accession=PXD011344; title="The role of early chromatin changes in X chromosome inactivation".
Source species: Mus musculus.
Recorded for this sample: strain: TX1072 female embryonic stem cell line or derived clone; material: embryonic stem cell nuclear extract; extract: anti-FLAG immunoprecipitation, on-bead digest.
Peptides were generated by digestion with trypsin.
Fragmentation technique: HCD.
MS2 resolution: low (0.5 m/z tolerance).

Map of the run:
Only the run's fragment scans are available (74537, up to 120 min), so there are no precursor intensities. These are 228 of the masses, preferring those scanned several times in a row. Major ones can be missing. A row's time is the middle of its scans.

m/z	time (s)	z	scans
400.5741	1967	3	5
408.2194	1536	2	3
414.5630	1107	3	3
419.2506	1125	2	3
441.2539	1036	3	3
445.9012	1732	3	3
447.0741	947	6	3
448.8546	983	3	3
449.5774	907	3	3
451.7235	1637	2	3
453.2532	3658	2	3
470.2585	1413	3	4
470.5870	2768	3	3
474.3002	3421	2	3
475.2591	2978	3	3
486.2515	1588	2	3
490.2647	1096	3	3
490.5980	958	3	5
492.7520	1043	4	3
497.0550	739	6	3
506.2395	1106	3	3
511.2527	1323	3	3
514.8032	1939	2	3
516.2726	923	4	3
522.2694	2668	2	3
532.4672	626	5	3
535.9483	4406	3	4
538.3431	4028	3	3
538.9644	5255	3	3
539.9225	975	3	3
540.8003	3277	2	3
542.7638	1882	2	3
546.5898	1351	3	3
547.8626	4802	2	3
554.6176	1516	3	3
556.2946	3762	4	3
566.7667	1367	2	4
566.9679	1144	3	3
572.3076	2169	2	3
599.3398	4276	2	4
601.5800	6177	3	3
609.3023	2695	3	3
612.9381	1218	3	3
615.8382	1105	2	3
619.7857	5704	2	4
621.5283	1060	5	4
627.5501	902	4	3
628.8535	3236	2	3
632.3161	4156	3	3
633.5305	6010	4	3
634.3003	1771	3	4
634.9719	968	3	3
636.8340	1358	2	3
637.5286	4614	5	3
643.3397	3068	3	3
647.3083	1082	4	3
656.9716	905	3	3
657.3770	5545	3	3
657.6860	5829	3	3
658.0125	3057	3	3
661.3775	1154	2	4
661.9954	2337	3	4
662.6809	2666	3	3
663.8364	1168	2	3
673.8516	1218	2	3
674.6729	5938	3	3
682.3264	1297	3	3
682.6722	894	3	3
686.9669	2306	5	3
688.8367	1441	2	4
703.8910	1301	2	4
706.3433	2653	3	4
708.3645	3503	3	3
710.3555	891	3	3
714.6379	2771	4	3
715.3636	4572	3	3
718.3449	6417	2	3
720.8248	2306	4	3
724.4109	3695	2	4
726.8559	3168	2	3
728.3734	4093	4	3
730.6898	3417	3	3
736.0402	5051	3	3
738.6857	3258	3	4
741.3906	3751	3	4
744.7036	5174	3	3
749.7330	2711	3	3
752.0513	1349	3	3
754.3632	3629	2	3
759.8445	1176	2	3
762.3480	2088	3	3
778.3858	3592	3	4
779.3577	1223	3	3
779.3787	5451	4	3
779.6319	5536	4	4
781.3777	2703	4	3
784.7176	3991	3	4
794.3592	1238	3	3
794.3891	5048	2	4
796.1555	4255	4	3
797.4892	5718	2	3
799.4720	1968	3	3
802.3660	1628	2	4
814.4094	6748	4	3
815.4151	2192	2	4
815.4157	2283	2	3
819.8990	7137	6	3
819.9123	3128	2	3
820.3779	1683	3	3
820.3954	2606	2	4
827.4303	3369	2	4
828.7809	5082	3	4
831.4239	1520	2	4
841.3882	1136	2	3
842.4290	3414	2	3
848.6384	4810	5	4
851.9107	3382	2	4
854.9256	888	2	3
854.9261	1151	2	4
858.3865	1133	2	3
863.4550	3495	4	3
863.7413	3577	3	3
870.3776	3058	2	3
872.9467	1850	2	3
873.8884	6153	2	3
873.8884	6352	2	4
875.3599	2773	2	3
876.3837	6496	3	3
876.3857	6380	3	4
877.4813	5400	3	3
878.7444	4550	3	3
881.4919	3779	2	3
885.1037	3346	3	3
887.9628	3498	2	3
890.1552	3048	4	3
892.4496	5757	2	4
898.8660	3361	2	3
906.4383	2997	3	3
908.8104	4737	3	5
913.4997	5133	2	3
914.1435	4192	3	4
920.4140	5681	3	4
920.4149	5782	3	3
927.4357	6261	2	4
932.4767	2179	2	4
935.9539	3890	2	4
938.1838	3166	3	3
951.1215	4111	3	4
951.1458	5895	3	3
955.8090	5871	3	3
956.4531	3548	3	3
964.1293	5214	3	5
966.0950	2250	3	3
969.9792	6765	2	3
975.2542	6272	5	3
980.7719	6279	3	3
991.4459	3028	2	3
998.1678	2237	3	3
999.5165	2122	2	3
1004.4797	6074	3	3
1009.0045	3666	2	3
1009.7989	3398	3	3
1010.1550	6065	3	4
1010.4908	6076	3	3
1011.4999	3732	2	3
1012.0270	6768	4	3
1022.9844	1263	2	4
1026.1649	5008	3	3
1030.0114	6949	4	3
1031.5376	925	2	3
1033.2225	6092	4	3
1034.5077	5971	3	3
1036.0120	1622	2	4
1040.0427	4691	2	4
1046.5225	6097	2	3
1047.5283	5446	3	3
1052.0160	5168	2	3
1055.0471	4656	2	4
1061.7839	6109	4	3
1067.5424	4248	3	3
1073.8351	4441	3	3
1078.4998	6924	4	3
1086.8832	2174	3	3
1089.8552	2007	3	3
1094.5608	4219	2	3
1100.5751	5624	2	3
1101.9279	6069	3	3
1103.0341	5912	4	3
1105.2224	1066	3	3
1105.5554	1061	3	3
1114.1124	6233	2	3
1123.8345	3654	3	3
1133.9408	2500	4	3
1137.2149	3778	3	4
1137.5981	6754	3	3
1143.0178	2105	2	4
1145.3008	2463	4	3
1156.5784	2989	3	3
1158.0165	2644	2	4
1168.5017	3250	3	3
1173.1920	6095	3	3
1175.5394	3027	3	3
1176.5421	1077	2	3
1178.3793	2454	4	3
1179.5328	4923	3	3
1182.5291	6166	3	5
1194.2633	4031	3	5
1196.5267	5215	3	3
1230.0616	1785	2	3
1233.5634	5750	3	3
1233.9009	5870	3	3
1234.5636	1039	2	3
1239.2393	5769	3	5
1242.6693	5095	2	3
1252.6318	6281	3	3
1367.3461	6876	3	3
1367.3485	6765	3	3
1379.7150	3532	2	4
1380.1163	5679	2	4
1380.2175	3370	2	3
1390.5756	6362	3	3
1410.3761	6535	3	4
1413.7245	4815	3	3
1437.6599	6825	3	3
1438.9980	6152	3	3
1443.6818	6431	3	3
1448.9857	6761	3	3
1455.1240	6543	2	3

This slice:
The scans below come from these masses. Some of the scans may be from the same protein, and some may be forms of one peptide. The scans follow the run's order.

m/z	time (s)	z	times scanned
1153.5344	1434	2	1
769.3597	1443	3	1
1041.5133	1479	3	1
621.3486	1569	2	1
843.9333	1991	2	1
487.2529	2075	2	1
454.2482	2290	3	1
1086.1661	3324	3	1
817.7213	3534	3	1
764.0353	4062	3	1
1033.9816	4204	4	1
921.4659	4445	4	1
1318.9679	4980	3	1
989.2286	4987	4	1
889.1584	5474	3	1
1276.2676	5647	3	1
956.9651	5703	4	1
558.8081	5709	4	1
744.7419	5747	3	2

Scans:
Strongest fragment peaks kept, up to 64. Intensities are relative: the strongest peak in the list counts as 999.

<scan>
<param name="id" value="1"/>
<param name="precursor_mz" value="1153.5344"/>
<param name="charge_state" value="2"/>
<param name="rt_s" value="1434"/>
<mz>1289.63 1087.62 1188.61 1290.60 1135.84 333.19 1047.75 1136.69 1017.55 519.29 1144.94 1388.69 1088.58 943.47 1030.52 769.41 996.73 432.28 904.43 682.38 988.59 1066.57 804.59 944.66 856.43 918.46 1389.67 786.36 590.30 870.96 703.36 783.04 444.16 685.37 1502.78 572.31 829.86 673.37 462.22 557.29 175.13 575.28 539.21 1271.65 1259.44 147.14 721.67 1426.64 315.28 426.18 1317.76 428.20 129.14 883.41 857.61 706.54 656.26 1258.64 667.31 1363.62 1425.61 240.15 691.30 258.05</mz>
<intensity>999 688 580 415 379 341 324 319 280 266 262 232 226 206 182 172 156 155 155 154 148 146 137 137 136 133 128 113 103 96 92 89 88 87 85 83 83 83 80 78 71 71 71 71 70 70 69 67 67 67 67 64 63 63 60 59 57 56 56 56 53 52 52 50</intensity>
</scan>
Annotated peaks:
m/z 147.14: y1 +K
m/z 333.19: y3 +GE
m/z 432.28: y4 +V
m/z 519.29: y5 +S
m/z 682.38: y6 +Y
m/z 769.41: y7 +S
m/z 856.43: y8 +S
m/z 943.47: y9 +S
m/z 1030.52: y10 +S
m/z 1087.62: y11 +G
m/z 1188.61: y12 +T
m/z 1289.63: y13 +T
m/z 1388.69: y14 +V
m/z 1502.78: y15 +N
m/z 575.28: b6
m/z 703.36: b7 +Q
m/z 804.59: b8 +T
m/z 918.46: b9 +N
m/z 1017.55: b10 +V
m/z 1363.62: b14
m/z 129.14: y1-H2O
m/z 315.28: y3-H2O
m/z 1271.65: y13-H2O
m/z 240.15: b3-H2O
m/z 428.20: b5-H2O
m/z 557.29: b6-H2O
m/z 685.37: b7-H2O
m/z 786.36: b8-H2O
m/z 1258.64: b13-H2O
m/z 857.61: y8 isotope
m/z 944.66: y9 isotope
m/z 1088.58: y11 isotope
m/z 1290.60: y13 isotope
m/z 1389.67: y14 isotope
Plausible peptides:
1. ISGSTEQTNVTTGSSSSYSVGEK	99%

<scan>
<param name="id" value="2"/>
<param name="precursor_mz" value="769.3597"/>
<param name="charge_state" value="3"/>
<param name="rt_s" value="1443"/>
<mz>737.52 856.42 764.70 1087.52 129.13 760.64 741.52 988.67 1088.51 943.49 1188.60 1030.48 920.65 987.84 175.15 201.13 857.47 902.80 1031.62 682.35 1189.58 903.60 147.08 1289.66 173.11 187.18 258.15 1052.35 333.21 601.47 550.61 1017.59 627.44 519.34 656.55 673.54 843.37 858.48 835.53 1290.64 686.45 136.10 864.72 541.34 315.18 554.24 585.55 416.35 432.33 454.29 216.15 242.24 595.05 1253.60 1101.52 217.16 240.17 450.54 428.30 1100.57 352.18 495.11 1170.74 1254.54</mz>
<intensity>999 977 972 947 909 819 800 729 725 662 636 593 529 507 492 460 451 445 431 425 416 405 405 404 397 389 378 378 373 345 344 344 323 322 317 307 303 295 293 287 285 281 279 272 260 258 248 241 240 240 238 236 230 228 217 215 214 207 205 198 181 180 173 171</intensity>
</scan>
The same neutral mass as scan 1, at another charge and at about the same time. Shared peaks include that scan's y5, y6, y8, y9, y10, y11, y12 and y13.
Annotated peaks:
m/z 147.08: y1 +K
m/z 333.21: y3 +GE
m/z 432.33: y4 +V
m/z 519.34: y5 +S
m/z 682.35: y6 +Y
m/z 856.42: y8 +SS
m/z 943.49: y9 +S
m/z 1030.48: y10 +S
m/z 1087.52: y11 +G
m/z 1188.60: y12 +T
m/z 595.05: y12++
m/z 1289.66: y13 +T
m/z 201.13: b2 +IS
m/z 258.15: b3 +G
m/z 352.18: b7++
m/z 1017.59: b10 +TNV
m/z 987.84: b20++
m/z 129.13: y1-H2O
m/z 315.18: y3-H2O
m/z 240.17: b3-H2O
m/z 428.30: b5-H2O
m/z 1100.57: b11-H2O
m/z 1101.52: b11-NH3
m/z 601.47: b12-H2O++
m/z 673.54: b14-H2O++
m/z 173.11: a2
m/z 136.10: immonium Y
m/z 857.47: y8 isotope
m/z 1031.62: y10 isotope
m/z 1088.51: y11 isotope
m/z 1189.58: y12 isotope
m/z 1290.64: y13 isotope
Plausible peptides:
1. ISGSTEQTNVTTGSSSSYSVGEK	99%

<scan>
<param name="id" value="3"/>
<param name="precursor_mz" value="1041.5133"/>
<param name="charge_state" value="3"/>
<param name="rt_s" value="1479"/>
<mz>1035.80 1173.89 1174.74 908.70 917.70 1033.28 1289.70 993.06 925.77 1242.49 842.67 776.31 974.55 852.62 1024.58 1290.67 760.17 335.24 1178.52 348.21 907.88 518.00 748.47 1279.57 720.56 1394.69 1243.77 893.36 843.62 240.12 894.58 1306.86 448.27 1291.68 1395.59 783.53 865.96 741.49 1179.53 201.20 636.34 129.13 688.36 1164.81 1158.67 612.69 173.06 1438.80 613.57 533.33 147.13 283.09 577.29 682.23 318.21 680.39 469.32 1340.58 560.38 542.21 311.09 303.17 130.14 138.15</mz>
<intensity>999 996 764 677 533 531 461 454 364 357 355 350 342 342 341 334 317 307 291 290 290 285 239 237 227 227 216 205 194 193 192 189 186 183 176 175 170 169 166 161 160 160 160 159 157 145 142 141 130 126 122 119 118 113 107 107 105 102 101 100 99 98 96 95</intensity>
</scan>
Annotated peaks:
m/z 147.13: y1 +K
m/z 318.21: y3 +GN
m/z 533.33: y6 +GSA
m/z 636.34: y7 +C
m/z 893.36: y10 +SAV
m/z 1289.70: y14
m/z 1173.89: y24++
m/z 1242.49: y25++ +H
m/z 925.77: y27+++ +YQ
m/z 201.20: b2 +SI
m/z 348.21: b3 +F
m/z 776.31: b6 +YQH
m/z 760.17: b13++
m/z 852.62: b15++ +GK
m/z 1158.67: b21++
m/z 1243.77: b23++ +AV
m/z 129.13: y1-H2O
m/z 1164.81: y24-H2O++
m/z 1178.52: b10-H2O
m/z 173.06: a2
m/z 748.47: a6
m/z 974.55: y28+++ or y11-H2O
m/z 1179.53: b10-H2O isotope
m/z 1290.67: y14 isotope
Plausible peptides:
1. SIFYQHPVSHGHQGKEPLSVSAVCGSAGNK at M+1	80%
2. SIFYQHPVSHGHQ[+0.9840]GKEPLSVSAVCGSAGNK	5%

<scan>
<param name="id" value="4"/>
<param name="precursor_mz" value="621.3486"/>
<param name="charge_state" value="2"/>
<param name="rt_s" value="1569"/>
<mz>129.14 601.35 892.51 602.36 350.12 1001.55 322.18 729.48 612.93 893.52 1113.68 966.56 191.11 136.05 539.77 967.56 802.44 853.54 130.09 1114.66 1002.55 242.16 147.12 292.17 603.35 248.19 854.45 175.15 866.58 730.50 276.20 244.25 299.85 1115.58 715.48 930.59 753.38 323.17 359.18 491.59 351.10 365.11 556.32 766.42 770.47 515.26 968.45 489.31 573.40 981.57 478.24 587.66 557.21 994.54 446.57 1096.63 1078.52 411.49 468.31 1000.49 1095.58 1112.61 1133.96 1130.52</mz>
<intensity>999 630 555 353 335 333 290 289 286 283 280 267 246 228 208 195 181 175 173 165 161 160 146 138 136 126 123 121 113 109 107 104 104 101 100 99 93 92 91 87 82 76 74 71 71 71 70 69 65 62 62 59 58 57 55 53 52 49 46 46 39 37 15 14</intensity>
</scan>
Annotated peaks:
m/z 147.12: y1 +K
m/z 489.31: y4 +LQT
m/z 766.42: y6 +NY
m/z 853.54: y7 +S
m/z 966.56: y8 +L
m/z 1113.68: y9 +F
m/z 276.20: b2 +KF
m/z 753.38: b6
m/z 866.58: b7 +L
m/z 994.54: b8 +Q
m/z 129.14: y1-H2O
m/z 359.18: y3-NH3
m/z 1096.63: y9-NH3
m/z 573.40: b5-NH3
m/z 1078.52: b9-NH3
m/z 248.19: y2 or a2
m/z 136.05: immonium Y
m/z 854.45: y7 isotope
m/z 967.56: y8 isotope
m/z 1114.66: y9 isotope
Plausible peptides:
1. KFLSNYLQTK	99%

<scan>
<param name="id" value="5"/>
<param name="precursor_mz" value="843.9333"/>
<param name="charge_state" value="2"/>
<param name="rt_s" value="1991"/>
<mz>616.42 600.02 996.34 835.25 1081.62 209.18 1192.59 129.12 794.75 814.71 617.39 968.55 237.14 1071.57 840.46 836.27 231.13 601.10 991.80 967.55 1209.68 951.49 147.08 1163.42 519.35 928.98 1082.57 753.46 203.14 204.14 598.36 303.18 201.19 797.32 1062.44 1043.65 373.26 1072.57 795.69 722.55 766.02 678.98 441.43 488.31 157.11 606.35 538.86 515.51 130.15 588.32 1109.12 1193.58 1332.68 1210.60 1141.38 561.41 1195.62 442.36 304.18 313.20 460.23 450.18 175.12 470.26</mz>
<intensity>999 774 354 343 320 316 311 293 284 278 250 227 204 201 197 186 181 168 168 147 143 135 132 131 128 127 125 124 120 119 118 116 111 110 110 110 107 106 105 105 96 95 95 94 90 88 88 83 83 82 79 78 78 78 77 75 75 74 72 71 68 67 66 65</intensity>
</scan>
Annotated peaks:
m/z 147.08: y1 +K
m/z 519.35: y4 +PFQ
m/z 616.42: y5 +P
m/z 753.46: y6 +H
m/z 840.46: y7 +S
m/z 968.55: y8 +Q
m/z 1081.62: y9 +L
m/z 1209.68: y10 +Q
m/z 678.98: y11++ +F
m/z 722.55: y12++ +S
m/z 766.02: y13++ +S
m/z 157.11: b2 +VG
m/z 606.35: b6
m/z 1071.57: b10
m/z 598.36: y5-H2O
m/z 951.49: y8-NH3
m/z 313.20: b4-H2O
m/z 460.23: b5-H2O
m/z 588.32: b6-H2O
m/z 303.18: a4
m/z 450.18: a5
m/z 129.12: a2 or y1-H2O
m/z 835.25: p-H2O++
m/z 617.39: y5 isotope
m/z 1072.57: b10 isotope
m/z 1082.57: y9 isotope
m/z 1210.60: y10 isotope
Plausible peptides:
1. VGSSFQLQSHPPFQK	99%

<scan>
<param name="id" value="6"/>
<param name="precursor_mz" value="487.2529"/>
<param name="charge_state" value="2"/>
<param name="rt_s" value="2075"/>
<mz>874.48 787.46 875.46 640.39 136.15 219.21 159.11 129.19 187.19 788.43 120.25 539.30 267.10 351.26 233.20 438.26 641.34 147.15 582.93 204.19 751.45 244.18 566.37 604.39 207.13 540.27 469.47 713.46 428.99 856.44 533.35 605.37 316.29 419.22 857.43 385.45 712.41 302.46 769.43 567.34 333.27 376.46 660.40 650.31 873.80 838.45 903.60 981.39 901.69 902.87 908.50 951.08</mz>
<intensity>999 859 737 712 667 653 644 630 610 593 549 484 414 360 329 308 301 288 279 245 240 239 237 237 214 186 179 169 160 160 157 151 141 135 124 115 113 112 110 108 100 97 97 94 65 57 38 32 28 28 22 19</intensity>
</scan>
Annotated peaks:
m/z 147.15: y1 +K
m/z 204.19: y2 +G
m/z 351.26: y3 +F
m/z 438.26: y4 +S
m/z 539.30: y5 +T
m/z 640.39: y6 +T
m/z 787.46: y7 +F
m/z 874.48: y8 +S
m/z 187.19: b2 +VS
m/z 129.19: y1-H2O
m/z 333.27: y3-H2O
m/z 769.43: y7-H2O
m/z 385.45: y7-H2O++
m/z 856.44: y8-H2O
m/z 316.29: b3-H2O
m/z 159.11: a2
m/z 120.25: immonium F
m/z 540.27: y5 isotope
m/z 641.34: y6 isotope
Plausible peptides:
1. VSFTTSFGK	99%

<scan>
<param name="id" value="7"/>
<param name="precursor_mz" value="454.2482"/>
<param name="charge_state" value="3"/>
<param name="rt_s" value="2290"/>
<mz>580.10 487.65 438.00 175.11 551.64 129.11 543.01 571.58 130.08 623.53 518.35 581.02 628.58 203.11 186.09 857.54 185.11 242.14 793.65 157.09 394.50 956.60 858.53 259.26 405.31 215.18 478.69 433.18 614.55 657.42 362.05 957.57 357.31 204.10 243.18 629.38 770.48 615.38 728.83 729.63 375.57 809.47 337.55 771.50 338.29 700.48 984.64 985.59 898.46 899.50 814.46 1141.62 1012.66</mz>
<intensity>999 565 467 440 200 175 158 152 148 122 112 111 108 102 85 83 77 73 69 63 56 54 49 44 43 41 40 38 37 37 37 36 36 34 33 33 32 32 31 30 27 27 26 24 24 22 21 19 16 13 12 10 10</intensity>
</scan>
Annotated peaks:
m/z 175.11: y1 +R
m/z 518.35: y4 +PFV
m/z 394.50: y6++ +LR
m/z 438.00: y7++ +S
m/z 487.65: y8++ +V
m/z 551.64: y9++ +Q
m/z 580.10: y10++ +G
m/z 623.53: y11++ +S
m/z 203.11: b2 +DS
m/z 157.09: y1-H2O
m/z 657.42: y5-NH3
m/z 770.48: y6-NH3
m/z 857.54: y7-NH3
m/z 956.60: y8-NH3
m/z 614.55: y11-H2O++
m/z 185.11: b2-H2O
m/z 242.14: b3-H2O
m/z 858.53: y7-NH3 isotope
m/z 957.57: y8-NH3 isotope
Plausible peptides:
1. DSGQVSLRPFVR	99%

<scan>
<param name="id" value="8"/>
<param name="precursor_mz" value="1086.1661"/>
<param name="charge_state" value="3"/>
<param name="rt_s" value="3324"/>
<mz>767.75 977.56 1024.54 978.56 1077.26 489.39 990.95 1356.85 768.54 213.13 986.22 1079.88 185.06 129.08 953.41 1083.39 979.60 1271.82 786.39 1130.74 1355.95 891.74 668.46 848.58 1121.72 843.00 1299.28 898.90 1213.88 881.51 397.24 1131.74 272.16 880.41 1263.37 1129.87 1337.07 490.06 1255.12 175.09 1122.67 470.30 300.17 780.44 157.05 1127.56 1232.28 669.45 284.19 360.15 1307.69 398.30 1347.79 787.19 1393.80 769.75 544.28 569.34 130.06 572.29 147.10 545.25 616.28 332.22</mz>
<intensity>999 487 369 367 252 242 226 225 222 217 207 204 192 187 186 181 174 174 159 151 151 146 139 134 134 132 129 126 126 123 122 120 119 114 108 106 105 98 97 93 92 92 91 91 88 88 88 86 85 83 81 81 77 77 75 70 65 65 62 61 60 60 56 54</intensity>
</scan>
Annotated peaks:
m/z 175.09: y1 +R
m/z 470.30: y4 +GHT
m/z 569.34: y5 +V
m/z 668.46: y6 +V
m/z 880.41: y8 +PD
m/z 977.56: y9 +P
m/z 489.39: y9++
m/z 1232.28: y22++
m/z 1024.54: b18++
m/z 1393.80: b25++
m/z 157.05: y1-H2O
m/z 1079.88: p-H2O+++
m/z 978.56: y9 isotope
Plausible peptides:
1. CQDYIVADPSPDFPDQQQCKPPDVVGHTR at M+1	55%
2. something else	45%

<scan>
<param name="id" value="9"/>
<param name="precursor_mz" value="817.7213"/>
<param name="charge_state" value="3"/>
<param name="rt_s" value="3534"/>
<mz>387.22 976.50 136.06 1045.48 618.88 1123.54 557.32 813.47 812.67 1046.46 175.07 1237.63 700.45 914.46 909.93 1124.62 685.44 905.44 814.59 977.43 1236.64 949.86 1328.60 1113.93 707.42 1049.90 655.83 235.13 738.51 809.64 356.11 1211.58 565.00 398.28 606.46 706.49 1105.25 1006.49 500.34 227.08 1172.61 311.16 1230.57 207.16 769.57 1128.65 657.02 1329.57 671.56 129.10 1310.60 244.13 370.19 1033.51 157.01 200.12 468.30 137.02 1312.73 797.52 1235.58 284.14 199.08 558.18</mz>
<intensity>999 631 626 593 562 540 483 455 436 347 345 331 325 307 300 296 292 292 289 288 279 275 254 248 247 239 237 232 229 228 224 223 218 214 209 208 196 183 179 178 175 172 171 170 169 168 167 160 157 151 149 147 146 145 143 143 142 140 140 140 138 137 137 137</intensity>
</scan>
Annotated peaks:
m/z 175.07: y1 +R
m/z 387.22: y3 +PD
m/z 500.34: y4 +L
m/z 557.32: y5 +G
m/z 685.44: y6 +Q
m/z 813.47: y7 +Q
m/z 976.50: y8 +Y
m/z 1123.54: y9 +F
m/z 769.57: y13++
m/z 244.13: b3 +SGV
m/z 468.30: b5 +SH
m/z 914.46: b9
m/z 1045.48: b10 +M
m/z 1328.60: b13 +PSV
m/z 738.51: b14++ +F
m/z 370.19: y3-NH3
m/z 1211.58: b12-H2O
m/z 606.46: b12-H2O++
m/z 1310.60: b13-H2O
m/z 655.83: y11++ or b13-H2O++
m/z 136.06: immonium Y
m/z 558.18: y5 isotope
m/z 814.59: y7 isotope
m/z 977.43: y8 isotope
m/z 1046.46: b10 isotope
m/z 1124.62: y9 isotope
m/z 1329.57: b13 isotope
Plausible peptides:
1. SGVSHPYGEMPSVFYQQGLPDR	99%

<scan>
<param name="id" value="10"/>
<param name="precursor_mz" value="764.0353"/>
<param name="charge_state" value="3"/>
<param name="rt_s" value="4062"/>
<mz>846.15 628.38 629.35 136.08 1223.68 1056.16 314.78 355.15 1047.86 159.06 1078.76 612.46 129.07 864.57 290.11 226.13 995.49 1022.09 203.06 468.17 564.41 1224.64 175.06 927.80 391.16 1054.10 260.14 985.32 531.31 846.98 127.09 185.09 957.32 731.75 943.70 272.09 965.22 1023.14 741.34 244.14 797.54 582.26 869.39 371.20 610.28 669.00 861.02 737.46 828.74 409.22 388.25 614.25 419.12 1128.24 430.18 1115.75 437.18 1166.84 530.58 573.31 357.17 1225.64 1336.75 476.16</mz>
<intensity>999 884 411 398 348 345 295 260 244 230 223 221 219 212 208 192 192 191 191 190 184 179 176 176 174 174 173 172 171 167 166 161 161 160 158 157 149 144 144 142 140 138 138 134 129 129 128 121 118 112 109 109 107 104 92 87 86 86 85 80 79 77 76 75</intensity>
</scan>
Annotated peaks:
m/z 260.14: y2 +LK
m/z 1223.68: y11
m/z 612.46: y11++
m/z 797.54: y14++ +QEL
m/z 846.15: y15++ +P
m/z 927.80: y16++ +Y
m/z 203.06: b2 +SD
m/z 290.11: b3 +S
m/z 437.18: b4 +F
m/z 737.46: b13++
m/z 129.07: y1-H2O
m/z 357.17: y3-H2O
m/z 185.09: b2-H2O
m/z 272.09: b3-H2O
m/z 419.12: b4-H2O
m/z 582.26: b5-H2O
m/z 175.06: a2
m/z 409.22: y7++ or a4
m/z 669.00: y12++ or b12++
m/z 136.08: immonium Y
m/z 1224.64: y11 isotope
Plausible peptides:
1. SDSFYPQELPDGHLTEVDLK	99%

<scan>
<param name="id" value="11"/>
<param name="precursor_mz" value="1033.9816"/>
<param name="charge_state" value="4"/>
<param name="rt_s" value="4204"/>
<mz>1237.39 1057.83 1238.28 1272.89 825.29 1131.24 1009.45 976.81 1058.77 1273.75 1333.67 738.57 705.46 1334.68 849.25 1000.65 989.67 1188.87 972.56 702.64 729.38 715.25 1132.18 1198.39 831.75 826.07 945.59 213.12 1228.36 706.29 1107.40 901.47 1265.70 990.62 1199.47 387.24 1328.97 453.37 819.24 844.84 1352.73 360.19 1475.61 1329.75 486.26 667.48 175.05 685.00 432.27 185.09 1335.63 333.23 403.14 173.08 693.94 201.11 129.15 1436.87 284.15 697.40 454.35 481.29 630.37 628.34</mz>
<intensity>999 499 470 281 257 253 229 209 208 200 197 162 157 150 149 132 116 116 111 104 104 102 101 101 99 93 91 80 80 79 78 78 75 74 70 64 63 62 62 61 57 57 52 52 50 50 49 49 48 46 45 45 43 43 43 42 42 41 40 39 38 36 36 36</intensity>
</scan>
Annotated peaks:
m/z 1057.83: y19++
m/z 705.46: y19+++
m/z 1131.24: y20++ +F
m/z 1188.87: y21++ +D
m/z 1237.39: y22++ +P
m/z 825.29: y22+++
m/z 1272.89: y23++ +A
m/z 702.64: b14++
m/z 1475.61: b15 +A
m/z 738.57: b15++
m/z 129.15: y1-H2O
m/z 185.09: b2-H2O
m/z 387.24: b4-H2O
m/z 486.26: b5-H2O
m/z 175.05: a2
m/z 1228.36: y22-H2O++ or b24-NH3++
Plausible peptides:
1. SDTTVESSHSGSNDAIAPDFPPQMLGTRDDDLSNTVNIK at M+1	30%
2. SDTTVESSHSGSNDAIAPDFPPQMLGTRDDDLSN[+0.9840]TVNIK	10%
3. SDTTVESSHSGSNDAIAPDFPPQMLGTRDDDLSNTVN[+0.9840]IK	10%
4. something else	50%

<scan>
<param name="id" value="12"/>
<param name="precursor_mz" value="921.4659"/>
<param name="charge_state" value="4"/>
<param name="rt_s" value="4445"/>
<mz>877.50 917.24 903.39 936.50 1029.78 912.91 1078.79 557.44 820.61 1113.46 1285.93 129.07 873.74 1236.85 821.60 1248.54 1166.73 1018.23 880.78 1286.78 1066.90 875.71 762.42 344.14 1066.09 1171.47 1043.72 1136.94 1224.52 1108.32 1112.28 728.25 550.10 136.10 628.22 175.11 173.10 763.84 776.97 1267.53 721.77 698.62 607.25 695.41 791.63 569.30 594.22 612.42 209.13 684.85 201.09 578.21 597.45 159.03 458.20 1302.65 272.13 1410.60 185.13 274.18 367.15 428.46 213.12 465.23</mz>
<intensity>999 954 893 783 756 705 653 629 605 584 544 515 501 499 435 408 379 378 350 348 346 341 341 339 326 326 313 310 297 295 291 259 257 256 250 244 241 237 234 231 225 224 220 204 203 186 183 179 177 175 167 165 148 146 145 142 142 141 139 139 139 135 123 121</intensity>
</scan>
Annotated peaks:
m/z 175.11: y1 +R
m/z 274.18: y5++
m/z 762.42: y8 +SGA
m/z 877.50: y9 +D
m/z 1113.46: y11 +HV
m/z 557.44: y11++
m/z 820.61: y24+++
m/z 1029.78: y29+++
m/z 1112.28: y31+++ +TF
m/z 1166.73: y32+++ +Y
m/z 597.45: b5
m/z 1224.52: b10
m/z 1410.60: b11 +W
m/z 1066.09: b18++
m/z 1285.93: b23++
m/z 903.39: b24+++ +H
m/z 936.50: b25+++ +V
m/z 695.41: b6-NH3
m/z 569.30: a5
m/z 1078.79: y30+++ or y22-H2O++
m/z 1136.94: b32+++ or y23++
m/z 917.24: p-H2O++++
m/z 136.10: immonium Y
m/z 159.03: immonium W
Plausible peptides:
1. KGYTFDYAYDWVGRPIPTPVGSVHVDSGASAITR	99%

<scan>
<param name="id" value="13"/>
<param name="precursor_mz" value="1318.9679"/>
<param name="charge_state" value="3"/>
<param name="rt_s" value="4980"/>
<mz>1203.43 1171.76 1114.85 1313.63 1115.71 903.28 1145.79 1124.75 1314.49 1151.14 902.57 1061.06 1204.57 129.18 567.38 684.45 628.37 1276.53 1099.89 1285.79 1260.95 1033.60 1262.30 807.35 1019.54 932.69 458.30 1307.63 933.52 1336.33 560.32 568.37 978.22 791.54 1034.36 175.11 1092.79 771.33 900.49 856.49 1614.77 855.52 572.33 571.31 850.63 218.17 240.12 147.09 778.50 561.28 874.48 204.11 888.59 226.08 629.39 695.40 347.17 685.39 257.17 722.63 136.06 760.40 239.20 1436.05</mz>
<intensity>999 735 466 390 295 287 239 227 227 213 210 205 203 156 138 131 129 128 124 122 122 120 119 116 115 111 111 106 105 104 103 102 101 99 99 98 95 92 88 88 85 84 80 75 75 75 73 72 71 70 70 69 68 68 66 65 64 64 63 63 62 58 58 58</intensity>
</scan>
Annotated peaks:
m/z 147.09: y1 +K
m/z 218.17: y2 +A
m/z 347.17: y3 +E
m/z 560.32: y5 +NV
m/z 807.35: y14++
m/z 257.17: b2 +KQ
m/z 458.30: b4 +NS
m/z 571.31: b5 +L
m/z 684.45: b6 +L
m/z 771.33: b7 +S
m/z 900.49: b8 +E
m/z 1114.85: b19++
m/z 1203.43: b31+++
m/z 239.20: b2-H2O
m/z 240.12: b2-NH3
m/z 129.18: b2++ or y1-H2O
m/z 932.69: b16++ or y16++
m/z 136.06: immonium Y
m/z 685.39: b6 isotope
Plausible peptides:
1. KQNSLLSEGQDYELEEVQHIPQSYFSNMVNVEAK at M+1	35%
2. KQNSLLSEGQDYELEEVQHIPQSYFSNMVN[+0.9840]VEAK	20%
3. KQNSLLSEGQDYELEEVQ[+0.9840]HIPQSYFSNMVNVEAK	15%
4. KQNSLLSEGQ[+0.9840]DYELEEVQHIPQSYFSNMVNVEAK	5%
5. something else	25%

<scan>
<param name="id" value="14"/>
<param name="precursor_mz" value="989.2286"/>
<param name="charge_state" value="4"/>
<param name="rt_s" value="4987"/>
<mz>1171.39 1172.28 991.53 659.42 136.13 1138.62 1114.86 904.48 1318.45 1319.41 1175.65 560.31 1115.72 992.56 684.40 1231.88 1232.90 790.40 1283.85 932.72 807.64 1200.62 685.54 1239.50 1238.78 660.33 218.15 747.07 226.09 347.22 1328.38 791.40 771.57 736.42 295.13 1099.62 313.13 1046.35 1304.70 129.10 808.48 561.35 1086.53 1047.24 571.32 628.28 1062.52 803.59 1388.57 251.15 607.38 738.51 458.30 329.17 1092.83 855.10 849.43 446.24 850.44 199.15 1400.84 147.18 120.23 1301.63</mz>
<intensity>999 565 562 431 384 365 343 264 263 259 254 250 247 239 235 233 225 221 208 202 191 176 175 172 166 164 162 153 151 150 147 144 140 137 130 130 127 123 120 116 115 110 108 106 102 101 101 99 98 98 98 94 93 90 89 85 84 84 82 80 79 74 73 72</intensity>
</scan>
Annotated peaks:
m/z 147.18: y1 +K
m/z 218.15: y2 +A
m/z 347.22: y3 +E
m/z 446.24: y4 +V
m/z 560.31: y5 +N
m/z 659.42: y6 +V
m/z 790.40: y7 +M
m/z 904.48: y8 +N
m/z 991.53: y9 +S
m/z 1138.62: y10 +F
m/z 1301.63: y11 +Y
m/z 1388.57: y12 +S
m/z 1231.88: y21++
m/z 458.30: b4
m/z 571.32: b5 +L
m/z 684.40: b6 +L
m/z 771.57: b7 +S
m/z 1200.62: b11
m/z 747.07: b13++ +YE
m/z 803.59: b14++ +L
m/z 1114.86: b19++
m/z 1171.39: b20++ +I
m/z 1283.85: b22++ +PQ
m/z 329.17: y3-H2O
m/z 129.10: y1-H2O or b2++
m/z 807.64: y14++ or b21-H2O+++
m/z 932.72: y16++ or b16++
m/z 1046.35: y18++ or b18++
m/z 120.23: immonium F
m/z 136.13: immonium Y
m/z 561.35: y5 isotope
m/z 660.33: y6 isotope
m/z 791.40: y7 isotope
m/z 992.56: y9 isotope
Plausible peptides:
1. KQNSLLSEGQDYELEEVQHIPQSYFSNMVNVEAK	99%

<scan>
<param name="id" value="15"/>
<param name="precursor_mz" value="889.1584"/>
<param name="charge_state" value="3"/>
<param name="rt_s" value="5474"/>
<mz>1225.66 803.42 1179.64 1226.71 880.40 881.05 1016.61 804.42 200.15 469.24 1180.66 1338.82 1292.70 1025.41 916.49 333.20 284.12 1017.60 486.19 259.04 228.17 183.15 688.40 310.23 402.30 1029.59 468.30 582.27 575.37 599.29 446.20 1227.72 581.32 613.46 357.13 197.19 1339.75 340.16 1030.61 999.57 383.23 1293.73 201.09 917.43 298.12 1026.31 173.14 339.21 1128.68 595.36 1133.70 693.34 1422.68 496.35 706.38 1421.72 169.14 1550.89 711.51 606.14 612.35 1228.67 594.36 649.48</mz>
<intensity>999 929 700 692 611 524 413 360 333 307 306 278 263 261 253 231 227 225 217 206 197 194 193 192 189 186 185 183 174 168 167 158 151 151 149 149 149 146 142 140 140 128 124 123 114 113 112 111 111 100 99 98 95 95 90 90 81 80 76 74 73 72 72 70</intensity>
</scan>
Annotated peaks:
m/z 200.15: y3++ +SHR
m/z 649.48: y5 +SY
m/z 706.38: y6 +G
m/z 803.42: y7 +P
m/z 402.30: y7++
m/z 916.49: y8 +L
m/z 1029.59: y9 +L
m/z 1128.68: y10 +V
m/z 1225.66: y11 +P
m/z 613.46: y11++
m/z 1338.82: y12 +L
m/z 1025.41: y19++
m/z 688.40: y6-H2O
m/z 183.15: b2-H2O
m/z 284.12: b3-H2O
m/z 383.23: b4-H2O
m/z 599.29: b6-H2O
m/z 606.14: b12-H2O++
m/z 173.14: a2
m/z 804.42: y7 isotope
m/z 917.43: y8 isotope
m/z 1030.61: y9 isotope
m/z 1226.71: y11 isotope
m/z 1339.75: y12 isotope
Plausible peptides:
1. ISTVSEPTVVNTVLPVLLPGSYSHR	99%

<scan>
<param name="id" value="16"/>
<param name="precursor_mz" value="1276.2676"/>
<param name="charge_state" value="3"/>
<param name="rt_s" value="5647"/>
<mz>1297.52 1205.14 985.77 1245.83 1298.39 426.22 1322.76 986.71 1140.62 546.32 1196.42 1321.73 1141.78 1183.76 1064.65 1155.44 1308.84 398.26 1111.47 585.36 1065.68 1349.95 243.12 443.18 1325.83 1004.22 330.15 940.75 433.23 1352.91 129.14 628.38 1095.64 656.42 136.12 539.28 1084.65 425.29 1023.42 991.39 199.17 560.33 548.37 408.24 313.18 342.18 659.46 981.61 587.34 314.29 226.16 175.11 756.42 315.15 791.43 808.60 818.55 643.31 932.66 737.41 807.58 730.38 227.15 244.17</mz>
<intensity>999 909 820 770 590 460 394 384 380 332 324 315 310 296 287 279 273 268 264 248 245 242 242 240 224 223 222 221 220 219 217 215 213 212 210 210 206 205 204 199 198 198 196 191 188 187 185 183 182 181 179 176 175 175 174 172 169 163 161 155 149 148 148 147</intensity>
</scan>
Annotated peaks:
m/z 560.33: y5
m/z 659.46: y6 +V
m/z 991.39: y9 +SNM
m/z 807.58: y14++
m/z 932.66: y16++ +HI
m/z 243.12: b2 +QN
m/z 443.18: b4 +SL
m/z 643.31: b6 +LS
m/z 1155.44: b20++
m/z 129.14: y1-H2O
m/z 226.16: b2-NH3
m/z 425.29: b4-H2O
m/z 426.22: b4-NH3
m/z 539.28: b5-NH3
m/z 136.12: immonium Y
Plausible peptides:
1. QNSLLSEGQDYELEEVQHIPQSYFSNMVNVEAK at M+1	75%
2. something else	25%

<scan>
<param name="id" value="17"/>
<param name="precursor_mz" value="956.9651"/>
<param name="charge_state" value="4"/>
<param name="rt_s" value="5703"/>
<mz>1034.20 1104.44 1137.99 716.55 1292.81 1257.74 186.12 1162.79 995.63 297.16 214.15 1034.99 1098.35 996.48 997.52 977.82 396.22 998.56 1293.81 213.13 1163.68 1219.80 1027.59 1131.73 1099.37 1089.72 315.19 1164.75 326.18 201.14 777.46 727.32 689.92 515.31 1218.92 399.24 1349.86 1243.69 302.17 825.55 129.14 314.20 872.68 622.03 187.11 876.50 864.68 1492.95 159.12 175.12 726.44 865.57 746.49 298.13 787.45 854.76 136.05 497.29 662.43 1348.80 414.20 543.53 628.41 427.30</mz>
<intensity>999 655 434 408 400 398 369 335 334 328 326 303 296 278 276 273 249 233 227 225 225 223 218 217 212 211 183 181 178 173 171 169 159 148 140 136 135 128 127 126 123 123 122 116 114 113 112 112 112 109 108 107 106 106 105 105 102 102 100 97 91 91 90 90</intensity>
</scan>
Annotated peaks:
m/z 175.12: y1 +R
m/z 662.43: y5
m/z 864.68: y14++
m/z 1034.20: y17++ +PEL
m/z 689.92: y17+++
m/z 1162.79: y19++ +EQ
m/z 1292.81: y21++ +FL
m/z 1492.95: y25++
m/z 995.63: y25+++
m/z 1137.99: y29+++
m/z 214.15: b2 +NV
m/z 315.19: b3 +T
m/z 414.20: b4 +V
m/z 515.31: b5 +T
m/z 727.32: b7 +PD
m/z 297.16: b3-H2O
m/z 396.22: b4-H2O
m/z 497.29: b5-H2O
m/z 186.12: a2
m/z 726.44: y12++ or y18-H2O+++
m/z 1098.35: y18++ or y9
Plausible peptides:
1. NVTVTPDLPSCIFLEQPELFEESHTPHTDLQMR at M+1	90%

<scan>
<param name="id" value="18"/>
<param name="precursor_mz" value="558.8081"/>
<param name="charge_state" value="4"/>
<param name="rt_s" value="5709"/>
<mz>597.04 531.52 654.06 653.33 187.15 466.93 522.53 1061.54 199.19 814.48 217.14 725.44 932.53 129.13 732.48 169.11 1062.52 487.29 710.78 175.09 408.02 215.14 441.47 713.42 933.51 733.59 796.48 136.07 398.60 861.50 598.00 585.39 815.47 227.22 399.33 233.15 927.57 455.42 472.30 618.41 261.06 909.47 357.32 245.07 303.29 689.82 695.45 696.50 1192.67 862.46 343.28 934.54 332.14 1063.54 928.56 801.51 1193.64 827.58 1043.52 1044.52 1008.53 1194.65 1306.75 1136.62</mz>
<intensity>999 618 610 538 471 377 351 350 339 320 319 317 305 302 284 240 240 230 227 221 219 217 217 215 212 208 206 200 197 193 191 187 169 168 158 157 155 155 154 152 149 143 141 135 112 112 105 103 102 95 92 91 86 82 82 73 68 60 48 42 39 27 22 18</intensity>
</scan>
Annotated peaks:
m/z 175.09: y1 +R
m/z 303.29: y2 +K
m/z 487.29: y4 +AL
m/z 618.41: y5 +M
m/z 732.48: y6 +N
m/z 861.50: y7 +E
m/z 932.53: y8 +A
m/z 466.93: y8++
m/z 1061.54: y9 +E
m/z 531.52: y9++
m/z 1192.67: y10 +M
m/z 597.04: y10++
m/z 653.33: y11++ +L
m/z 215.14: b2 +TL
m/z 343.28: b3 +K
m/z 472.30: b4 +E
m/z 585.39: b5 +I
m/z 713.42: b6 +Q
m/z 357.32: b6++
m/z 814.48: b7 +T
m/z 408.02: b7++
m/z 927.57: b8 +L
m/z 1043.52: y9-H2O
m/z 695.45: b6-H2O
m/z 796.48: b7-H2O
m/z 187.15: a2
m/z 815.47: b7 isotope
m/z 862.46: y7 isotope
m/z 928.56: b8 isotope
m/z 933.51: y8 isotope
m/z 1062.52: y9 isotope
m/z 1193.64: y10 isotope
Plausible peptides:
1. TLKEIQTLLMEAENMALKR	99%

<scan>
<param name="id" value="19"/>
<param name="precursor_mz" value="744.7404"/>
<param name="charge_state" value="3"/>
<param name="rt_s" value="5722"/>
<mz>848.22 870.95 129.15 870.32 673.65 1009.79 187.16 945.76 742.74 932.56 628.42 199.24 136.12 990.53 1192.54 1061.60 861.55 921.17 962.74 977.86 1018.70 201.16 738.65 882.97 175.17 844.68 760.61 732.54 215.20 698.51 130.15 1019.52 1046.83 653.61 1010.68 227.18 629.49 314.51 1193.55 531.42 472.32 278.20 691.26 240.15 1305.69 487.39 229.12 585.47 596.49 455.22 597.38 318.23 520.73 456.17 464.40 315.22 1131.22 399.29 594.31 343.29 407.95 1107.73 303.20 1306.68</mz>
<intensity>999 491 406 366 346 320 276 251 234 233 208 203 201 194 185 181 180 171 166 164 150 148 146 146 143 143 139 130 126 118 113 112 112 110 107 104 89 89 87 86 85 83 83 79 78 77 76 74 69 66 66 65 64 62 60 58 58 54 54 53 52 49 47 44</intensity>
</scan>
The same neutral mass as scan 18, in a different charge state and at about the same time. The peaks in common include scan 18's y4, y6, y7, y8, y9, y9++, y10 and y11++.
Annotated peaks:
m/z 175.17: y1 +R
m/z 303.20: y2 +K
m/z 487.39: y4 +AL
m/z 732.54: y6 +NM
m/z 861.55: y7 +E
m/z 932.56: y8 +A
m/z 1061.60: y9 +E
m/z 531.42: y9++
m/z 1192.54: y10 +M
m/z 1305.69: y11 +L
m/z 653.61: y11++
m/z 760.61: y13++ +TL
m/z 945.76: y16++ +EIQ
m/z 1009.79: y17++ +K
m/z 673.65: y17+++
m/z 215.20: b2 +TL
m/z 343.29: b3 +K
m/z 472.32: b4 +E
m/z 585.47: b5 +I
m/z 407.95: b7++ +QT
m/z 464.40: b8++ +L
m/z 520.73: b9++ +L
m/z 399.29: y3-NH3
m/z 187.16: a2
m/z 315.22: a3
m/z 1193.55: y10 isotope
m/z 1306.68: y11 isotope
Plausible peptides:
1. TLKEIQTLLMEAENMALKR	99%

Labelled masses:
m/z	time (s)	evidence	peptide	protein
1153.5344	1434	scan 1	ISGSTEQTNVTTGSSSSYSVGEK	Alms1
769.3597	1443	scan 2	ISGSTEQTNVTTGSSSSYSVGEK	Alms1
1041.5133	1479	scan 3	SIFYQHPVSHGHQGKEPLSVSAVCGSAGNK at M+1 (uncertain)	Alms1
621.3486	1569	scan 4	KFLSNYLQTK	Alms1
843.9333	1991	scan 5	VGSSFQLQSHPPFQK	Alms1
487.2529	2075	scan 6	VSFTTSFGK	Alms1
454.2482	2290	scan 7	DSGQVSLRPFVR	Alms1
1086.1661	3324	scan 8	CQDYIVADPSPDFPDQQQCKPPDVVGHTR at M+1 (uncertain)	Alms1, if the peptide is right
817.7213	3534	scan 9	SGVSHPYGEMPSVFYQQGLPDR	Alms1
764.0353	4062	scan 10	SDSFYPQELPDGHLTEVDLK	Alms1
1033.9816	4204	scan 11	SDTTVESSHSGSNDAIAPDFPPQMLGTRDDDLSNTVNIK at M+1 (only a guess)	Alms1, if the peptide is right
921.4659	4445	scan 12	KGYTFDYAYDWVGRPIPTPVGSVHVDSGASAITR	Csnk1g1
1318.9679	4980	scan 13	KQNSLLSEGQDYELEEVQHIPQSYFSNMVNVEAK at M+1 (only a guess)	Alms1, if the peptide is right
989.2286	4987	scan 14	KQNSLLSEGQDYELEEVQHIPQSYFSNMVNVEAK	Alms1
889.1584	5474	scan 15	ISTVSEPTVVNTVLPVLLPGSYSHR	Alms1
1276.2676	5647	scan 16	QNSLLSEGQDYELEEVQHIPQSYFSNMVNVEAK at M+1 (uncertain)	Alms1, if the peptide is right
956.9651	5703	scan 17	NVTVTPDLPSCIFLEQPELFEESHTPHTDLQMR at M+1	Alms1
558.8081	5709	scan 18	TLKEIQTLLMEAENMALKR	Alms1
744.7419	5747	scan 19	TLKEIQTLLMEAENMALKR	Alms1

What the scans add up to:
- Scans 1, 2, 3, 4, 5, 6, 7, 9, 10, 14, 15, 17, 18 and 19: 12 peptides of Centrosome-associated protein ALMS1 (Alms1, Q8K4E0). These scans cover residues 482-511, 624-645, 890-912, 1283-1307, 1310-1329, 1421-1439, 1798-1812, 2013-2045, 2118-2151, 2320-2328, 3030-3039 and 3116-3127 of its 3251 residues. Scans 8, 11, 13 and 16 may belong here too.